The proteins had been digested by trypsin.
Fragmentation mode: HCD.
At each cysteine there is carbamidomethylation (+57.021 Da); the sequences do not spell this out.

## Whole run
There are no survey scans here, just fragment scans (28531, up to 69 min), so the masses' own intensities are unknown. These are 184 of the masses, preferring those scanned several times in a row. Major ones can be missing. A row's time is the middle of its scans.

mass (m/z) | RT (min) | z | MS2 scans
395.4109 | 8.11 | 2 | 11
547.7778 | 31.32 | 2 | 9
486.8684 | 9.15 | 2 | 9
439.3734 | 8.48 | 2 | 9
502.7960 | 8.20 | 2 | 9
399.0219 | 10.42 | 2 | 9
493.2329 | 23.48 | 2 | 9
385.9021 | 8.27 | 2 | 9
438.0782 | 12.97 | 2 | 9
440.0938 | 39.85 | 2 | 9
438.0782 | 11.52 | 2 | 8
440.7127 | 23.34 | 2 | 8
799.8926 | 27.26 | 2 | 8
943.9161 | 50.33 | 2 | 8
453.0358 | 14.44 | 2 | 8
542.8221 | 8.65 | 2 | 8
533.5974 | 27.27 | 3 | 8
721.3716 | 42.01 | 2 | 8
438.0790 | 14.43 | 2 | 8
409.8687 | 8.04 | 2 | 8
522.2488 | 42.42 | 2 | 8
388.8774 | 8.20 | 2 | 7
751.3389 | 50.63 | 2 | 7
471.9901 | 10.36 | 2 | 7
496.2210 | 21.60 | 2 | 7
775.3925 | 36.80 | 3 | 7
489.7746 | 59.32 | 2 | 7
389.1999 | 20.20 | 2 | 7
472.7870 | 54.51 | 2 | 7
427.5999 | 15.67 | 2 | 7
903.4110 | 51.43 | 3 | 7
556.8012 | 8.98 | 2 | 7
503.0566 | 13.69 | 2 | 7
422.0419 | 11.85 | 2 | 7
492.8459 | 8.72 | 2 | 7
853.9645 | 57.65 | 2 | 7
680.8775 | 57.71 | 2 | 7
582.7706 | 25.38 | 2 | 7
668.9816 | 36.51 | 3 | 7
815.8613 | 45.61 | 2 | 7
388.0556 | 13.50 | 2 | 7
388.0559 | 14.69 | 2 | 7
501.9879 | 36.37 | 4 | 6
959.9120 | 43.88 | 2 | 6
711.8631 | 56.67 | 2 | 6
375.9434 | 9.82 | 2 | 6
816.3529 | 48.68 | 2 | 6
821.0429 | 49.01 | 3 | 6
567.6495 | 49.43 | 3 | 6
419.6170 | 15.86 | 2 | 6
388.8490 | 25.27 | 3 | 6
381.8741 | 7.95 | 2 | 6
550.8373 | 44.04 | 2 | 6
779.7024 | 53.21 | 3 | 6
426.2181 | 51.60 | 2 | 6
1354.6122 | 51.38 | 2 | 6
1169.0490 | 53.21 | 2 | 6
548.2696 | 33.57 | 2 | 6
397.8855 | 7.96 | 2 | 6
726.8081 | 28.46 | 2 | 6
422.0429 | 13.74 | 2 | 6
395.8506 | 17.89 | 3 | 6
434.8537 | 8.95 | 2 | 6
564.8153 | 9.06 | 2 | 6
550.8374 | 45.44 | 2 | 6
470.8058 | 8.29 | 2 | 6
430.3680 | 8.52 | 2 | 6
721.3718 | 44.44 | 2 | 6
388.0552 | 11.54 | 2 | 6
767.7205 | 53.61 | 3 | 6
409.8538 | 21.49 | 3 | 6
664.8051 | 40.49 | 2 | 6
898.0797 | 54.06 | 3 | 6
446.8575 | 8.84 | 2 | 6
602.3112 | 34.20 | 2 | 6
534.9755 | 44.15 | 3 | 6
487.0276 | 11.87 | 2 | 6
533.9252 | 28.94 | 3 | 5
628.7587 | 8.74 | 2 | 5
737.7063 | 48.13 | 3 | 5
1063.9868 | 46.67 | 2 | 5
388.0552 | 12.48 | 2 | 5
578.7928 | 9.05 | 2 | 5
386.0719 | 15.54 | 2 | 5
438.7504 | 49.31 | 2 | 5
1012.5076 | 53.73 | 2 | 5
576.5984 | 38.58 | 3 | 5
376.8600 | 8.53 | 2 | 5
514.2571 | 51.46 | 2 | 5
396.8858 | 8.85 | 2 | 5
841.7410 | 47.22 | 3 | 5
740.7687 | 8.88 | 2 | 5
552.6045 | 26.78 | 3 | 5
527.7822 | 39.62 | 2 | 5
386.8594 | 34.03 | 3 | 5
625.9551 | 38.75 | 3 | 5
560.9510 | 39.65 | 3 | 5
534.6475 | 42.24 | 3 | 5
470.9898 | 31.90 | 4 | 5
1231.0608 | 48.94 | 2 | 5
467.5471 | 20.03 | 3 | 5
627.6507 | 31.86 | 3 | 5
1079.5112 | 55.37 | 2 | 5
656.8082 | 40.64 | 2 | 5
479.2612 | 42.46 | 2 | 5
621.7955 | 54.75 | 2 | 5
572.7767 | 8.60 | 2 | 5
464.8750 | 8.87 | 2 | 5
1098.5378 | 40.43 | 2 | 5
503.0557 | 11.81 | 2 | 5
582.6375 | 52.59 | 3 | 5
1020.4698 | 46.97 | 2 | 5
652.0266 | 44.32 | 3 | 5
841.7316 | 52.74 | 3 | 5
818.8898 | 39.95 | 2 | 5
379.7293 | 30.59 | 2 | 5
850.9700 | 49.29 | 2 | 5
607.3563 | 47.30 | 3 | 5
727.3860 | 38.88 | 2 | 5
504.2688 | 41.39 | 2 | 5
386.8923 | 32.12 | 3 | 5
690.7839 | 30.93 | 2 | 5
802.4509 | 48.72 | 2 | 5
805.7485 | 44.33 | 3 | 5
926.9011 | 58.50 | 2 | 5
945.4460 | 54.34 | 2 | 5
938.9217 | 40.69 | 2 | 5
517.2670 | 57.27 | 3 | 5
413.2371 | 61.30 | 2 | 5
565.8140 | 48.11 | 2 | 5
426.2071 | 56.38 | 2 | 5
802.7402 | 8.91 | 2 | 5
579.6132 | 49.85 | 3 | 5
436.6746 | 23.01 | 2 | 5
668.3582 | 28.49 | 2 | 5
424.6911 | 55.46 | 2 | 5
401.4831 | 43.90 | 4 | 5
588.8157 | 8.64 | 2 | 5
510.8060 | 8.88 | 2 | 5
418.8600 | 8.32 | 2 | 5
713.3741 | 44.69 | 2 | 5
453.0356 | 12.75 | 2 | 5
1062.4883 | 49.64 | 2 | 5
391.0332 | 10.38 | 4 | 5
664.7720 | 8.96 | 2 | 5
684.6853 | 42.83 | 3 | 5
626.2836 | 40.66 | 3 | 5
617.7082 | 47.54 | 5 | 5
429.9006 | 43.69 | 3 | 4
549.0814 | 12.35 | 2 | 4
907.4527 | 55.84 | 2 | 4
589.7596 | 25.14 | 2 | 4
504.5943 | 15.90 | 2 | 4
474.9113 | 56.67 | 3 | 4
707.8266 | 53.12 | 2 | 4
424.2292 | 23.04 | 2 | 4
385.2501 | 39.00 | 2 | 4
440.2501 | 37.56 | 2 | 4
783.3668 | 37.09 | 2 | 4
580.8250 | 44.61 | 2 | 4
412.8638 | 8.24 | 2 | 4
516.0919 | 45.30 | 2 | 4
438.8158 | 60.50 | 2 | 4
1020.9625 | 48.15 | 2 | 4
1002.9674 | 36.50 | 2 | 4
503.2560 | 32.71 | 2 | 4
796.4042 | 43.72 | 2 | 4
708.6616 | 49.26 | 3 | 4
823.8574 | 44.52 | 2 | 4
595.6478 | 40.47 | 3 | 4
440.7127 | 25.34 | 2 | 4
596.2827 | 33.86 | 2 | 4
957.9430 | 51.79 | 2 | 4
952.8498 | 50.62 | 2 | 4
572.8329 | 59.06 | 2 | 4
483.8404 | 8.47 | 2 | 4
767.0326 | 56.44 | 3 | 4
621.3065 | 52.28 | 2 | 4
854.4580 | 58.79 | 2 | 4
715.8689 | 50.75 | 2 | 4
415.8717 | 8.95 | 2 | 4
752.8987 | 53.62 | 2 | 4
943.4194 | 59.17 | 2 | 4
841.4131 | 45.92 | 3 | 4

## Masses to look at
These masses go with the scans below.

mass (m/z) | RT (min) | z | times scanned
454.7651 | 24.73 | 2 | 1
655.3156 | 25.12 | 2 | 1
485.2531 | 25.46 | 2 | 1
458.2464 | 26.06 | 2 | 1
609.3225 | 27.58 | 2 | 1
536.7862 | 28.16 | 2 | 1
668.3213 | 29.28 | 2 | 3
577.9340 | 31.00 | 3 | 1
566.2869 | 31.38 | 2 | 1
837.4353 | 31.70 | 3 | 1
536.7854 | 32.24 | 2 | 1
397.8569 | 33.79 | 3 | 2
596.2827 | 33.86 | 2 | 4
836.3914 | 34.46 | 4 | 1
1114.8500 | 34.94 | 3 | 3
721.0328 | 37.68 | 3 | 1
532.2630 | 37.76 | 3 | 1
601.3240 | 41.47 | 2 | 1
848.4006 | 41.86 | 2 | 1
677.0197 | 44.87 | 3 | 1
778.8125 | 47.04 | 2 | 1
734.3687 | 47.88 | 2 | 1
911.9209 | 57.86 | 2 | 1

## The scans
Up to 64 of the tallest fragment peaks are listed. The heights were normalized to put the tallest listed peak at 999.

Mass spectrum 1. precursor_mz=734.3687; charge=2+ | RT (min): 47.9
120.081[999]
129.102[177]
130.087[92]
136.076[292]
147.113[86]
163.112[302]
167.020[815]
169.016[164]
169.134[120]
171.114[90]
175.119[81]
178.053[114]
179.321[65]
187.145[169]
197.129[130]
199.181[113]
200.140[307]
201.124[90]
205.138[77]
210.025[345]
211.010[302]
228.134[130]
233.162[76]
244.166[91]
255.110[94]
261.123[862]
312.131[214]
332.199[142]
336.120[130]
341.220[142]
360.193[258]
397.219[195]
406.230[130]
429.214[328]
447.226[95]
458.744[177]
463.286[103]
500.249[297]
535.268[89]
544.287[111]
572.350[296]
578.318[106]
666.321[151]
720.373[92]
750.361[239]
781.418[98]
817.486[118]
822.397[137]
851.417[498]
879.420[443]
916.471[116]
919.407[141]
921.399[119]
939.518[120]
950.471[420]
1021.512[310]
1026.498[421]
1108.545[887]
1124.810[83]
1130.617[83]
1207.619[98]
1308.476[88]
Putative IDs:
- [Acetyl]-AFVSAVTGDDSTKK - confident, 99%
Labelled peaks: 120.08 [Imm-F], 129.10 [y1-H2O], 130.09 [y1-NH3], 147.11 [y1], 171.11 [int. AV], 201.12 [int. VT], 261.12 [b2], 332.20 [a3], 360.19 [b3], 429.21 [b4-H2O], 447.23 [b4], 463.29 [y4], 500.25 [b5-H2O], 578.32 [y5], 750.36 [y7], 851.42 [y8], 950.47 [y9], 1021.51 [y10], 1108.55 [y11], 1207.62 [y12]

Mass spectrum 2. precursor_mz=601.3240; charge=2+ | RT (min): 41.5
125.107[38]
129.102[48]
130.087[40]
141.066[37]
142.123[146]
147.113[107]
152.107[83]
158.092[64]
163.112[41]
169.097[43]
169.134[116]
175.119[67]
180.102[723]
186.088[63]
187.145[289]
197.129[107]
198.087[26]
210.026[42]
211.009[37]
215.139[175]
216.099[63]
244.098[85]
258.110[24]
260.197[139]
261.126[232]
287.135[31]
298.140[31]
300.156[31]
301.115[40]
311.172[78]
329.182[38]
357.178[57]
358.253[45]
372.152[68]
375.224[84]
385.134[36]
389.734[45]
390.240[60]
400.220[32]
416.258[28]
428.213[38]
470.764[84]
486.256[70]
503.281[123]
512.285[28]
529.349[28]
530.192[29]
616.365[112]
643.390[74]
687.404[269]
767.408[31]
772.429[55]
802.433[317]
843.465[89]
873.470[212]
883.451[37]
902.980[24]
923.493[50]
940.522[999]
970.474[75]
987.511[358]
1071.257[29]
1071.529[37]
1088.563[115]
Putative IDs:
- LTNADALQDLK - confident, 99%
Labelled peaks: 129.10 [y1-H2O], 130.09 [y1-NH3], 147.11 [y1], 158.09 [int. NA-CO], 186.09 [int. NA], 187.15 [a2], 197.13 [b2-H2O], 198.09 [int. TN-H2O], 215.14 [b2], 216.10 [int. TN], 258.11 [int. ADA], 260.20 [y2], 287.14 [int. TNA], 300.16 [int. DAL], 301.12 [int. NAD], 311.17 [b3-H2O], 329.18 [b3], 357.18 [int. LQD], 372.15 [int. NADA], 375.22 [y3], 400.22 [b4], 428.21 [int. DALQ], 486.26 [y4-NH3], 503.28 [y4], 616.37 [y5], 687.40 [y6], 802.43 [y7], 873.47 [y8], 987.51 [y9], 1071.53 [y10-NH3], 1088.56 [y10]

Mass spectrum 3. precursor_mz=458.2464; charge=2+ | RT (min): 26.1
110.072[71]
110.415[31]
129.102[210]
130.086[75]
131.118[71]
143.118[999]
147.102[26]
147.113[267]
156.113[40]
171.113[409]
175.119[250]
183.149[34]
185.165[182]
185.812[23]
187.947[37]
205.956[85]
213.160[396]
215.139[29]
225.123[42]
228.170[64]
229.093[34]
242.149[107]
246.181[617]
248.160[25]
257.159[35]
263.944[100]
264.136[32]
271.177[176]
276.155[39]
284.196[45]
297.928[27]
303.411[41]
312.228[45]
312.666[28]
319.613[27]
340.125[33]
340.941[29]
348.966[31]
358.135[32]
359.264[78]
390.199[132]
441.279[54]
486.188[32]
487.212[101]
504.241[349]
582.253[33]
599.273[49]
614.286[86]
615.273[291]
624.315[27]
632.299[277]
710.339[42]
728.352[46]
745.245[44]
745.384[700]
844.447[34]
Putative IDs:
- AVLQNNEK - confident, 99%
Labelled peaks: 129.10 [y1-H2O], 130.09 [y1-NH3], 143.12 [a2], 147.11 [y1], 171.11 [b2], 185.17 [int. VL-CO], 213.16 [int. VL], 229.09 [int. NN], 242.15 [int. LQ], 276.16 [y2], 284.20 [b3], 340.13 [int. NNE-H2O], 358.14 [int. NNE], 390.20 [y3], 487.21 [y4-NH3], 504.24 [y4], 614.29 [y5-H2O], 615.27 [y5-NH3], 632.30 [y5], 728.35 [y6-NH3], 745.38 [y6], 844.45 [y7]

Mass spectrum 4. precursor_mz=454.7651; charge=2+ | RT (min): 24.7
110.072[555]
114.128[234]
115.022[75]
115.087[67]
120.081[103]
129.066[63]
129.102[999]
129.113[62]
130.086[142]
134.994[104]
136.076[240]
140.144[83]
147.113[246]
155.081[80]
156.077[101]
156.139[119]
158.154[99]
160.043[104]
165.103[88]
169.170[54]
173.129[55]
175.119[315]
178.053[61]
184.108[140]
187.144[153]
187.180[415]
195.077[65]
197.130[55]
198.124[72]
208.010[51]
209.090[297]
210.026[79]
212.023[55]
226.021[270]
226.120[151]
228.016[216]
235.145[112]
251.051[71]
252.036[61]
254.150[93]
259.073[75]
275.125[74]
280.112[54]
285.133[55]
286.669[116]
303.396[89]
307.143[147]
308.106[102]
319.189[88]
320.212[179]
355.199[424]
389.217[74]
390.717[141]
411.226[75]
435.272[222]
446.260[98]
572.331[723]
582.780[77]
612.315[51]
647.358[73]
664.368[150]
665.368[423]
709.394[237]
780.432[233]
Putative IDs:
- KAHHFLR - confident, 99%
Labelled peaks: 110.07 [Imm-H], 120.08 [Imm-F], 129.11 [Imm-R], 175.12 [y1], 286.67 [y4++], 319.19 [b3-H2O], 355.20 [y5++], 390.72 [y6++], 435.27 [y3], 572.33 [y4], 709.39 [y5], 780.43 [y6]

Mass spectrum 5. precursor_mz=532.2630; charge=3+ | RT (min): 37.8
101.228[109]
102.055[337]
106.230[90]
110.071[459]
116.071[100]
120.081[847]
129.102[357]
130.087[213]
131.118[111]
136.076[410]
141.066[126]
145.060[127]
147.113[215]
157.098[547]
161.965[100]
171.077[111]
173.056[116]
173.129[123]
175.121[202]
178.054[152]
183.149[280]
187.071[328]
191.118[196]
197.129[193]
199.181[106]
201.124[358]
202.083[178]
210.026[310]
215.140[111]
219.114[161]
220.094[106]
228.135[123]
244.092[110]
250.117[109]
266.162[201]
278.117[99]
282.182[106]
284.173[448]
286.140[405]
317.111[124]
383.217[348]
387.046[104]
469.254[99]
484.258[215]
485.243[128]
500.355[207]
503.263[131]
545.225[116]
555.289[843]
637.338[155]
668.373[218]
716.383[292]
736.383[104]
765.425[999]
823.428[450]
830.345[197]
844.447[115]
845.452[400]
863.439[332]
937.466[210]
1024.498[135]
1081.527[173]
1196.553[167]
Putative IDs:
- VGELDGSGDPLAAEHK - confident, 99%
Labelled peaks: 102.06 [Imm-E], 110.07 [Imm-H], 129.10 [a2], 130.09 [y1-NH3], 145.06 [int. GS], 147.11 [y1], 157.10 [b2], 173.06 [int. DG], 187.07 [int. GE], 202.08 [int. GSG], 266.16 [y2-H2O], 282.18 [int. PLA], 284.17 [y2], 286.14 [b3], 317.11 [int. DGSG], 383.22 [y7++], 555.29 [y5], 668.37 [y6], 765.43 [y7], 830.35 [b9], 937.47 [y9], 1024.50 [y10], 1081.53 [y11], 1196.55 [y12]

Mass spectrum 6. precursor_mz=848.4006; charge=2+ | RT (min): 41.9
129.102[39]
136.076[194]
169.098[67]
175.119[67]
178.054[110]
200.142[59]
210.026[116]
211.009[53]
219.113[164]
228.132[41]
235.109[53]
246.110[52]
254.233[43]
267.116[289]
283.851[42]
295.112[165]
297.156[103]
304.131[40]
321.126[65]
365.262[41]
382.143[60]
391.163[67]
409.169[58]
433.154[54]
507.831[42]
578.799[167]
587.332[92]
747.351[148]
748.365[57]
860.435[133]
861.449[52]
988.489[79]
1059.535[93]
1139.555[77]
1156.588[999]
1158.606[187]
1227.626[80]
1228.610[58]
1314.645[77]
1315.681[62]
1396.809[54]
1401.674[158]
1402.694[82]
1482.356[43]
Putative IDs:
- YMSSAPAQLCGLQNR - confident, 99%
Labelled peaks: 136.08 [Imm-Y], 169.10 [int. AP], 175.12 [y1], 246.11 [int. SSA], 267.12 [a2], 295.11 [b2], 297.16 [int. PAQ], 382.14 [b3], 578.80 [y10++], 587.33 [y5], 747.35 [y6], 860.44 [y7], 988.49 [y8], 1059.54 [y9], 1139.56 [y10-NH3], 1156.59 [y10], 1227.63 [y11], 1314.65 [y12], 1401.67 [y13]

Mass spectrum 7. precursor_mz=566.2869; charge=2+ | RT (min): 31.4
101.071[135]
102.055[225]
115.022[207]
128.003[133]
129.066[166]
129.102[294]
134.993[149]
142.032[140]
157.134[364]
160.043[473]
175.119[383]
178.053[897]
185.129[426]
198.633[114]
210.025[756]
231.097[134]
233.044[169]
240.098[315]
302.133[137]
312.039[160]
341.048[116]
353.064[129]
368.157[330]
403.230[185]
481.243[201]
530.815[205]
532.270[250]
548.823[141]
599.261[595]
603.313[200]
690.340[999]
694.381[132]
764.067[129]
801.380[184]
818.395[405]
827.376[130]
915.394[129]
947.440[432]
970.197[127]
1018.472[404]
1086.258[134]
Putative IDs:
- IAEQSAELDR - confident, 99%
Labelled peaks: 101.07 [Imm-Q], 102.06 [Imm-E], 157.13 [a2], 175.12 [y1], 185.13 [b2], 403.23 [y3], 532.27 [y4], 603.31 [y5], 690.34 [y6], 801.38 [y7-NH3], 818.40 [y7], 947.44 [y8], 1018.47 [y9]

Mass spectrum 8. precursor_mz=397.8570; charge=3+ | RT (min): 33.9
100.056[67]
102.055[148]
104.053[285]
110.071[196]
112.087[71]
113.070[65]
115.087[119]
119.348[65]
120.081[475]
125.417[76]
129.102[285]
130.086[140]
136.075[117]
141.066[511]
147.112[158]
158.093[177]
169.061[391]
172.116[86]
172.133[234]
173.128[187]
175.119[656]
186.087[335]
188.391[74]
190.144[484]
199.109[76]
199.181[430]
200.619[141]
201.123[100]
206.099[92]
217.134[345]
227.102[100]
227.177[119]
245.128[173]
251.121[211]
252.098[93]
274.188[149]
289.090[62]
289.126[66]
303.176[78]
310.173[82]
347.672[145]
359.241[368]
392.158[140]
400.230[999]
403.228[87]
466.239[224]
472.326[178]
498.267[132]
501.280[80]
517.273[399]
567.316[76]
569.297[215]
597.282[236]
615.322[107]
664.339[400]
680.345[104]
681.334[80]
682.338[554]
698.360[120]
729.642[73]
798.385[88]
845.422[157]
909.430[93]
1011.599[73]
Putative IDs:
- ANPFM[Oxidation]NTPQR - confident, 99%
Labelled peaks: 104.05 [Imm-M], 112.09 [Imm-R-NH3], 120.08 [Imm-F], 158.09 [a2], 169.06 [b2-NH3], 175.12 [y1], 186.09 [b2], 200.62 [y3++], 303.18 [y2], 400.23 [y3], 501.28 [y4], 615.32 [y5], 698.36 [y6-CH4SO], 845.42 [y7-CH4SO], 909.43 [y7]

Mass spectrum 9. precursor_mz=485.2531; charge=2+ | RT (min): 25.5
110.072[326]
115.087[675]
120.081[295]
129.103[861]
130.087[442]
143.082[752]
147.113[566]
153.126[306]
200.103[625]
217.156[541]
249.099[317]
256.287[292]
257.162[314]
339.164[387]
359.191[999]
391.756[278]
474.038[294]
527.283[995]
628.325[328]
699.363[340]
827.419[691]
Putative IDs:
- AAGAATPAPDK - confident, 99%
Labelled peaks: 115.09 [a2], 129.10 [y1-H2O], 130.09 [y1-NH3], 143.08 [b2], 147.11 [y1], 200.10 [b3], 359.19 [y3], 527.28 [y5], 628.33 [y6], 699.36 [y7], 827.42 [y9]

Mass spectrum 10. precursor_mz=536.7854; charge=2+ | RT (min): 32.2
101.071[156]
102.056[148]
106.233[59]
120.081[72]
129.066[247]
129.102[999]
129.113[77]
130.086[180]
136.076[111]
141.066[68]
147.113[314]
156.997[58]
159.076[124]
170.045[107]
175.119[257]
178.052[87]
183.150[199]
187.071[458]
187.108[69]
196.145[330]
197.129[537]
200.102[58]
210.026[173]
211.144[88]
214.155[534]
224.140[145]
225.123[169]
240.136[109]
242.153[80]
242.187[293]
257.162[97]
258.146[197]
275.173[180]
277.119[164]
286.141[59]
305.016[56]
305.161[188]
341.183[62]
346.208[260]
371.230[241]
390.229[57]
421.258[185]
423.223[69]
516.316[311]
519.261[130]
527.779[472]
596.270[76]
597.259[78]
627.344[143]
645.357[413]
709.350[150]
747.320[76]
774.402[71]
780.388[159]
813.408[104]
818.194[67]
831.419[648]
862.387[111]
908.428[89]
Putative IDs:
- QIGEEGLAQK - confident, 99%
Labelled peaks: 101.07 [a1], 102.06 [Imm-E], 129.10 [y1-H2O], 130.09 [y1-NH3], 147.11 [y1], 159.08 [int. GE-CO], 187.07 [int. GE], 200.10 [int. AQ], 214.16 [a2], 224.14 [b2-H2O], 225.12 [b2-NH3], 242.15 [b2], 257.16 [y2-H2O], 258.15 [y2-NH3], 275.17 [y2], 346.21 [y3], 516.32 [y5], 527.78 [precursor-H2O++], 596.27 [b6-H2O], 597.26 [b6-NH3], 627.34 [y6-H2O], 645.36 [y6], 709.35 [b7-H2O], 774.40 [y7], 780.39 [b8-H2O], 813.41 [y8-H2O], 831.42 [y8]

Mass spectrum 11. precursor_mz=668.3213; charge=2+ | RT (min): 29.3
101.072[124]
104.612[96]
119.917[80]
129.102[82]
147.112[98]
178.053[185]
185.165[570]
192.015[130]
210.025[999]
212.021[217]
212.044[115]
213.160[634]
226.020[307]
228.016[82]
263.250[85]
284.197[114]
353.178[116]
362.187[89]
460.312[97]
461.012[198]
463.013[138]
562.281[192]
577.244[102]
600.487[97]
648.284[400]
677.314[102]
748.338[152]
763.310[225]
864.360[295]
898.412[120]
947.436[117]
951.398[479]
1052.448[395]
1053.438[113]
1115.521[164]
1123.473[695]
Putative IDs:
- VLATSTDAQCGGR - confident, 99%
Labelled peaks: 101.07 [Imm-Q], 185.17 [a2], 213.16 [b2], 284.20 [b3], 577.24 [y5], 648.28 [y6], 763.31 [y7], 864.36 [y8], 951.40 [y9], 1052.45 [y10], 1123.47 [y11]

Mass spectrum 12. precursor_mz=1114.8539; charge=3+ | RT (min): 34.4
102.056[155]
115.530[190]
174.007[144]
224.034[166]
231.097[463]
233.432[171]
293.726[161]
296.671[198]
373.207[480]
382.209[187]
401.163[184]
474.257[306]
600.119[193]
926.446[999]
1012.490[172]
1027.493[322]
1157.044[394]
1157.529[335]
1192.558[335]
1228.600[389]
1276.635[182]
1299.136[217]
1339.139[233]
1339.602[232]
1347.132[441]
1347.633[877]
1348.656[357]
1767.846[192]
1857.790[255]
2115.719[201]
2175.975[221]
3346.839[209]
Putative IDs:
- TESTETPAAAAPEKTPTEN[Deamidated]GTTETPPEETPEK - fairly confident, 90%
Labelled peaks: 102.06 [Imm-E], 231.10 [b2], 373.21 [y3], 382.21 [int. PAAAA], 401.16 [b4-H2O], 474.26 [y4], 926.45 [y8], 1027.49 [y9], 1157.04 [y21++], 1192.56 [y22++], 1339.14 [y26-NH3++], 1347.63 [y26++], 1857.79 [y17]

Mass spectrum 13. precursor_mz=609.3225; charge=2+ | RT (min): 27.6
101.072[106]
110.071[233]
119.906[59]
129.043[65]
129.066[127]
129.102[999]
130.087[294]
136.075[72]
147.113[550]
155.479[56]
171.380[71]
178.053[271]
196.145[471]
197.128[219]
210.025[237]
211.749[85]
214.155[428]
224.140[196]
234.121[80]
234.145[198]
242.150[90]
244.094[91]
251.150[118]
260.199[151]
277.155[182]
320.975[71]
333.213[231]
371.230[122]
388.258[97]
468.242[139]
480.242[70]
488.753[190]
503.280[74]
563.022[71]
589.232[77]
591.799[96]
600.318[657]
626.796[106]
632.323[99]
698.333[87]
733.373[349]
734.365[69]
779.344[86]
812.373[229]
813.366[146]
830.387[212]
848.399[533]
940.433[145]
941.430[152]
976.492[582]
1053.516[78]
Putative IDs:
- QIKDTEDQIK - confident, 99%
Labelled peaks: 101.07 [a1], 129.10 [y1-H2O], 130.09 [y1-NH3], 147.11 [y1], 214.16 [a2], 224.14 [b2-H2O], 242.15 [b2], 244.09 [int. DQ], 260.20 [y2], 371.23 [y3-NH3], 388.26 [y3], 468.24 [b4-NH3], 480.24 [y8-NH3++], 488.75 [y8++], 503.28 [y4], 600.32 [precursor-H2O++], 632.32 [y5], 698.33 [b6-NH3], 733.37 [y6], 812.37 [b7-H2O], 813.37 [b7-NH3], 830.39 [b7], 848.40 [y7], 940.43 [b8-H2O], 941.43 [b8-NH3], 976.49 [y8], 1053.52 [b9-H2O]

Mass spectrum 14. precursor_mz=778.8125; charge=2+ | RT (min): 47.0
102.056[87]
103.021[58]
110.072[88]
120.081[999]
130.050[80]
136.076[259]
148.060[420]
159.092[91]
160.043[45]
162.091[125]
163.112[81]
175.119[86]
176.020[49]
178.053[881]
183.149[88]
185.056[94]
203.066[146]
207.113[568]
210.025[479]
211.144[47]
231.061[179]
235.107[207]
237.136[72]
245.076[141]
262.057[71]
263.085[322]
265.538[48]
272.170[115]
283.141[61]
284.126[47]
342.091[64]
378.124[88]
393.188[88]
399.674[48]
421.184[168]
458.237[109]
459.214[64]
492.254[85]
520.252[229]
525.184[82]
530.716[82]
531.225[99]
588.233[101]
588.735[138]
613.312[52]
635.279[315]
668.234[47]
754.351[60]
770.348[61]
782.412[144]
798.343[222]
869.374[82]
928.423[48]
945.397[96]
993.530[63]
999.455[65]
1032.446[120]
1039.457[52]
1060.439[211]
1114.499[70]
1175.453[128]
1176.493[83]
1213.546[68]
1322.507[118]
Putative IDs:
- FSPGEHVDYFDDE - confident, 99%
Labelled peaks: 102.06 [Imm-E], 110.07 [Imm-H], 120.08 [Imm-F], 130.05 [y1-H2O], 136.08 [Imm-Y], 148.06 [y1], 207.11 [a2], 235.11 [b2], 245.08 [y2-H2O], 263.09 [y2], 284.13 [int. PGE], 421.18 [int. PGEH], 520.25 [int. PGEHV], 525.18 [y4], 635.28 [int. PGEHVD], 754.35 [b7], 869.37 [b8], 1032.45 [b9], 1322.51 [y11]

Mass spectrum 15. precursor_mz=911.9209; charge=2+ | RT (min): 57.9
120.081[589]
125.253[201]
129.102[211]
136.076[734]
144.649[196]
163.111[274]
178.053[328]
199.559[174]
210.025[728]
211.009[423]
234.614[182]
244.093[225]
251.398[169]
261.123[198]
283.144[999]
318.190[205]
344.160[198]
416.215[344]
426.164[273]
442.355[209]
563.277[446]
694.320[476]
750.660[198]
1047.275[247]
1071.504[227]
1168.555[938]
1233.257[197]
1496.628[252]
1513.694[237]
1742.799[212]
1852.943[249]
Putative IDs:
- FYDQTPYTIMFGPDK - fairly confident, 90%
Labelled peaks: 120.08 [Imm-F], 129.10 [y1-H2O], 136.08 [Imm-Y], 244.09 [int. DQ], 261.12 [int. PY], 283.14 [a2], 416.22 [y4], 426.16 [b3], 563.28 [y5], 694.32 [y6], 1071.50 [y9], 1168.56 [y10]

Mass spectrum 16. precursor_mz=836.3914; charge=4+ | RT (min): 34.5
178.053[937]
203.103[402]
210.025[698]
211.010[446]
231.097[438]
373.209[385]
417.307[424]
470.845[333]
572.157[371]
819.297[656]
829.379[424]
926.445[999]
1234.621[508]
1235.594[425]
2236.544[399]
Putative IDs:
- TESTETPAAAAPEKTPTENGTTETPPEETPEK at M+1 - tentative, 55%
Labelled peaks: 203.10 [a2], 231.10 [b2], 373.21 [y3], 829.38 [y7], 926.45 [y8]

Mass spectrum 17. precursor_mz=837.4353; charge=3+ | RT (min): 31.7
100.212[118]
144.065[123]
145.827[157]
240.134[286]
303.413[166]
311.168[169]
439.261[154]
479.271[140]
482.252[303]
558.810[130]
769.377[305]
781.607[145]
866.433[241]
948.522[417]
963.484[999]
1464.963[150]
Putative IDs:
- AQAKPAAAPAAPAAATSTPPPPNNEAK - tentative, 60%
Labelled peaks: 240.13 [b5-NH3++], 311.17 [b7-NH3++], 558.81 [b13++], 769.38 [y7], 866.43 [y8], 948.52 [b11], 963.48 [y9]

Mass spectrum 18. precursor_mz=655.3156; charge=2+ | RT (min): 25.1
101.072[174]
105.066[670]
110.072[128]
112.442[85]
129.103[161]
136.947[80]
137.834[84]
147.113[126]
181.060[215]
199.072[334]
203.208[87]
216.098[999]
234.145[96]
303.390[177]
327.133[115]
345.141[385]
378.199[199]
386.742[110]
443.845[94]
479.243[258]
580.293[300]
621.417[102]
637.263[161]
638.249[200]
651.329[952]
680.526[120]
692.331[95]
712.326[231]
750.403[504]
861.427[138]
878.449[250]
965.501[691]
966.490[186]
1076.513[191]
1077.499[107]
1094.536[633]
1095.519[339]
Putative IDs:
- SQESQVATTSGSK - confident, 99%
Labelled peaks: 101.07 [Imm-Q], 129.10 [y1-H2O], 147.11 [y1], 199.07 [b2-NH3], 216.10 [b2], 234.15 [y2], 327.13 [b3-H2O], 345.14 [b3], 378.20 [y4], 479.24 [y5], 580.29 [y6], 651.33 [y7], 712.33 [b7-H2O], 750.40 [y8], 861.43 [y9-NH3], 878.45 [y9], 965.50 [y10], 1076.51 [y11-H2O], 1077.50 [y11-NH3], 1094.54 [y11]

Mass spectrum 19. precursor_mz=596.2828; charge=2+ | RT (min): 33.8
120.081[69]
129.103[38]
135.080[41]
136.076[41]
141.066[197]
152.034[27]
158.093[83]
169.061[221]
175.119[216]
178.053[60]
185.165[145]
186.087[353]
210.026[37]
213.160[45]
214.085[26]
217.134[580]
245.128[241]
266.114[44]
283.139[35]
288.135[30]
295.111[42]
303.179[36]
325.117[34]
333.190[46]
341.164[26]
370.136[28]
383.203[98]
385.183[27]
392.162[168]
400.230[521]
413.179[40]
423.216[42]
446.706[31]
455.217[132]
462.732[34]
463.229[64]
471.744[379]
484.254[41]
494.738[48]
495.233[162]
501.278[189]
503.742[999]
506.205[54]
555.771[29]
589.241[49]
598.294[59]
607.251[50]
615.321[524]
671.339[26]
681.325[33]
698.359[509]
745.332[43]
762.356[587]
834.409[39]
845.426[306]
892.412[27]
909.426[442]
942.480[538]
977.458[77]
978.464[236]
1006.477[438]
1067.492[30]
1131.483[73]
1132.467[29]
Same neutral mass as scan 8, at another charge and at about the same time. Recurring here: that scan's b2, y1, y2, y3, y4, y5 and y7.
Putative IDs:
- ANPFM[Oxidation]NTPQR - confident, 99%
Labelled peaks: 120.08 [Imm-F], 158.09 [a2], 169.06 [b2-NH3], 175.12 [y1], 186.09 [b2], 217.13 [int. PF-CO], 245.13 [int. PF], 266.11 [b3-NH3], 283.14 [b3], 295.11 [int. FM[Oxidation]], 303.18 [y2], 383.20 [y3-NH3], 392.16 [int. PFM[Oxidation]], 400.23 [y3], 413.18 [b4-NH3], 423.22 [y7-CH4SO++], 446.71 [y7-NH3++], 455.22 [y7++], 471.74 [y8-CH4SO++], 484.25 [y4-NH3], 494.74 [y8-H2O++], 495.23 [y8-NH3++], 501.28 [y4], 503.74 [y8++], 506.21 [int. NPFM[Oxidation]], 598.29 [y5-NH3], 607.25 [int. PFM[Oxidation]NT], 615.32 [y5], 698.36 [y6-CH4SO], 745.33 [y6-NH3], 762.36 [y6], 845.43 [y7-CH4SO], 909.43 [y7], 942.48 [y8-CH4SO], 1006.48 [y8]

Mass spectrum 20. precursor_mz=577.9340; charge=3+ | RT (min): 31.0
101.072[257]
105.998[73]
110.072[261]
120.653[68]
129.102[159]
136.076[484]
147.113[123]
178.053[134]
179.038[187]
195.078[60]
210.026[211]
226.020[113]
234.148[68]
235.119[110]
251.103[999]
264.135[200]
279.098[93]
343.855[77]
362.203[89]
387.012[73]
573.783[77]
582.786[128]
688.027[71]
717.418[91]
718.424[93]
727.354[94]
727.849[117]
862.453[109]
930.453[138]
Putative IDs:
- DYTSTPHHFFHQSK - fairly confident, 90%
Labelled peaks: 101.07 [Imm-Q], 110.07 [Imm-H], 129.10 [y1-H2O], 136.08 [Imm-Y], 147.11 [y1], 234.15 [y2], 235.12 [int. PH], 251.10 [a2], 279.10 [b2], 362.20 [y3], 573.78 [y9-H2O++], 582.79 [y9++], 727.35 [y12++], 930.45 [y7]

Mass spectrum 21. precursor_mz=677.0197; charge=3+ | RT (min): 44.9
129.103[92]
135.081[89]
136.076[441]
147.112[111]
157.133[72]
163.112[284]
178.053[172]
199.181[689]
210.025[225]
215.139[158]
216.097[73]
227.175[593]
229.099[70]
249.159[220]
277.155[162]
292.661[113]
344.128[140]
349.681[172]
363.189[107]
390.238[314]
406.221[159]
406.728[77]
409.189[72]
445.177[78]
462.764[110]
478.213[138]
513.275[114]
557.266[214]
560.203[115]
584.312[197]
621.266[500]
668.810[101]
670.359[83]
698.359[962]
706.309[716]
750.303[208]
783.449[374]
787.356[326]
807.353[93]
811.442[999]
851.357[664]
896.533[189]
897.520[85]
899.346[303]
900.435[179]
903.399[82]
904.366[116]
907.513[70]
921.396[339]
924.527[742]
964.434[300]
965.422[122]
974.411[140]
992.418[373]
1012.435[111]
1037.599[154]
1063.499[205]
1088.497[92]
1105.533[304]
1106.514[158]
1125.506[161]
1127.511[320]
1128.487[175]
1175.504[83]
Putative IDs:
- RIENANILIANTPMDTDK - confident, 99%
Labelled peaks: 129.10 [y1-H2O], 147.11 [y1], 216.10 [int. NT], 229.10 [int. PM], 292.66 [b5++], 344.13 [int. PMD], 349.68 [b6++], 363.19 [y3], 406.22 [b7++], 445.18 [int. TPMD], 462.76 [b8++], 478.21 [y4], 513.28 [b4], 560.20 [int. PMDTD], 584.31 [b5], 670.36 [a6], 698.36 [b6], 706.31 [y6], 783.45 [a7], 807.35 [y7], 811.44 [b7], 896.53 [a8], 903.40 [y8-H2O], 904.37 [y8-NH3], 907.51 [b8-NH3], 921.40 [y8], 924.53 [b8], 974.41 [y9-H2O], 992.42 [y9], 1037.60 [b9], 1088.50 [y10-NH3], 1105.53 [y10]
Apparently also in the isolation window: LIYLTEPDM[Oxidation]SR [z=2] - 227.18 [b2], 390.24 [b3], 621.27 [y5], 750.30 [y6], 851.36 [y7], 964.43 [y8]

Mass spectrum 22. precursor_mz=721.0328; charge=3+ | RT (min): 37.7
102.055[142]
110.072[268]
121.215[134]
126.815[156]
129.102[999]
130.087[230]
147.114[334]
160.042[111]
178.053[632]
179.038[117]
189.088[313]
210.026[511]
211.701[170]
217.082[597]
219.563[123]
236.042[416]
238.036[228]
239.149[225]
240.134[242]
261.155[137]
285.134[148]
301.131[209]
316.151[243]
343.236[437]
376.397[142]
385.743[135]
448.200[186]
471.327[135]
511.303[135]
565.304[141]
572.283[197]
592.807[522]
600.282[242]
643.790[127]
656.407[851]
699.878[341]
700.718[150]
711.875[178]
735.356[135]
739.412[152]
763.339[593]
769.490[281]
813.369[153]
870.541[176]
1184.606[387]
Putative IDs:
- SEVFHYPTAGDSTLGQKPVK - confident, 99%
Labelled peaks: 102.06 [Imm-E], 110.07 [Imm-H], 129.10 [y1-H2O], 130.09 [y1-NH3], 147.11 [y1], 189.09 [a2], 217.08 [b2], 285.13 [int. FH], 301.13 [int. HY], 316.15 [b3], 343.24 [y3], 448.20 [int. FHY], 471.33 [y4], 565.30 [y11++], 572.28 [a5], 600.28 [b5], 656.41 [y6], 699.88 [y14++], 763.34 [b6], 769.49 [y7], 870.54 [y8]

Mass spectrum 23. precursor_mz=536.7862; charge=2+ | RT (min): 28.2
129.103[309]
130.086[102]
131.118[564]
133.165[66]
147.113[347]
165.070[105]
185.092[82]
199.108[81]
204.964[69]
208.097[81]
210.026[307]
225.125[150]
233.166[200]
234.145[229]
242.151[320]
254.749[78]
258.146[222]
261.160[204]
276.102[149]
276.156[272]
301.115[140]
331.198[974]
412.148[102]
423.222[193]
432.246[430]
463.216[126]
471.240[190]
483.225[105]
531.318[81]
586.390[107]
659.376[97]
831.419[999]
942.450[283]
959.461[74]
Putative IDs:
- LQGDQVTPSK - confident, 99%
Labelled peaks: 129.10 [y1-H2O], 130.09 [y1-NH3], 147.11 [y1], 185.09 [int. PS], 199.11 [int. TP], 225.13 [b2-NH3], 234.15 [y2], 242.15 [b2], 301.12 [int. QGD], 331.20 [y3], 432.25 [y4], 471.24 [y9-H2O++], 531.32 [y5], 659.38 [y6], 831.42 [y8], 942.45 [y9-NH3]

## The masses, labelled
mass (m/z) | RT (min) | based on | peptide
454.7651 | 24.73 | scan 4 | KAHHFLR
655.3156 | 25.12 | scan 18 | SQESQVATTSGSK
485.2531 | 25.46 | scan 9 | AAGAATPAPDK
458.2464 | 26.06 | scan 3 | AVLQNNEK
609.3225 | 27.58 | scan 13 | QIKDTEDQIK
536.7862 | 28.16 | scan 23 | LQGDQVTPSK
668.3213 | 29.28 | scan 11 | VLATSTDAQCGGR
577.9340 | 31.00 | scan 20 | DYTSTPHHFFHQSK
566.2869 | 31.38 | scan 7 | IAEQSAELDR
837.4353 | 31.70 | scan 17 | AQAKPAAAPAAPAAATSTPPPPNNEAK (uncertain)
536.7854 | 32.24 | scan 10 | QIGEEGLAQK
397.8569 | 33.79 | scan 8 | ANPFM[Oxidation]NTPQR
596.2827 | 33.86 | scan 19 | ANPFM[Oxidation]NTPQR
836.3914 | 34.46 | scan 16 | TESTETPAAAAPEKTPTENGTTETPPEETPEK at M+1 (uncertain)
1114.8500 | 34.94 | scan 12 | TESTETPAAAAPEKTPTEN[Deamidated]GTTETPPEETPEK
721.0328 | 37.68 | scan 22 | SEVFHYPTAGDSTLGQKPVK
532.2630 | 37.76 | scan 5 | VGELDGSGDPLAAEHK
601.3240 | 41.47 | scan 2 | LTNADALQDLK
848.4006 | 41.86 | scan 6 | YMSSAPAQLCGLQNR
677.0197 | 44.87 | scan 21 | RIENANILIANTPMDTDK
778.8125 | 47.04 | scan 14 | FSPGEHVDYFDDE
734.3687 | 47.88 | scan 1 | [Acetyl]-AFVSAVTGDDSTKK
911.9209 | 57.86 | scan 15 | FYDQTPYTIMFGPDK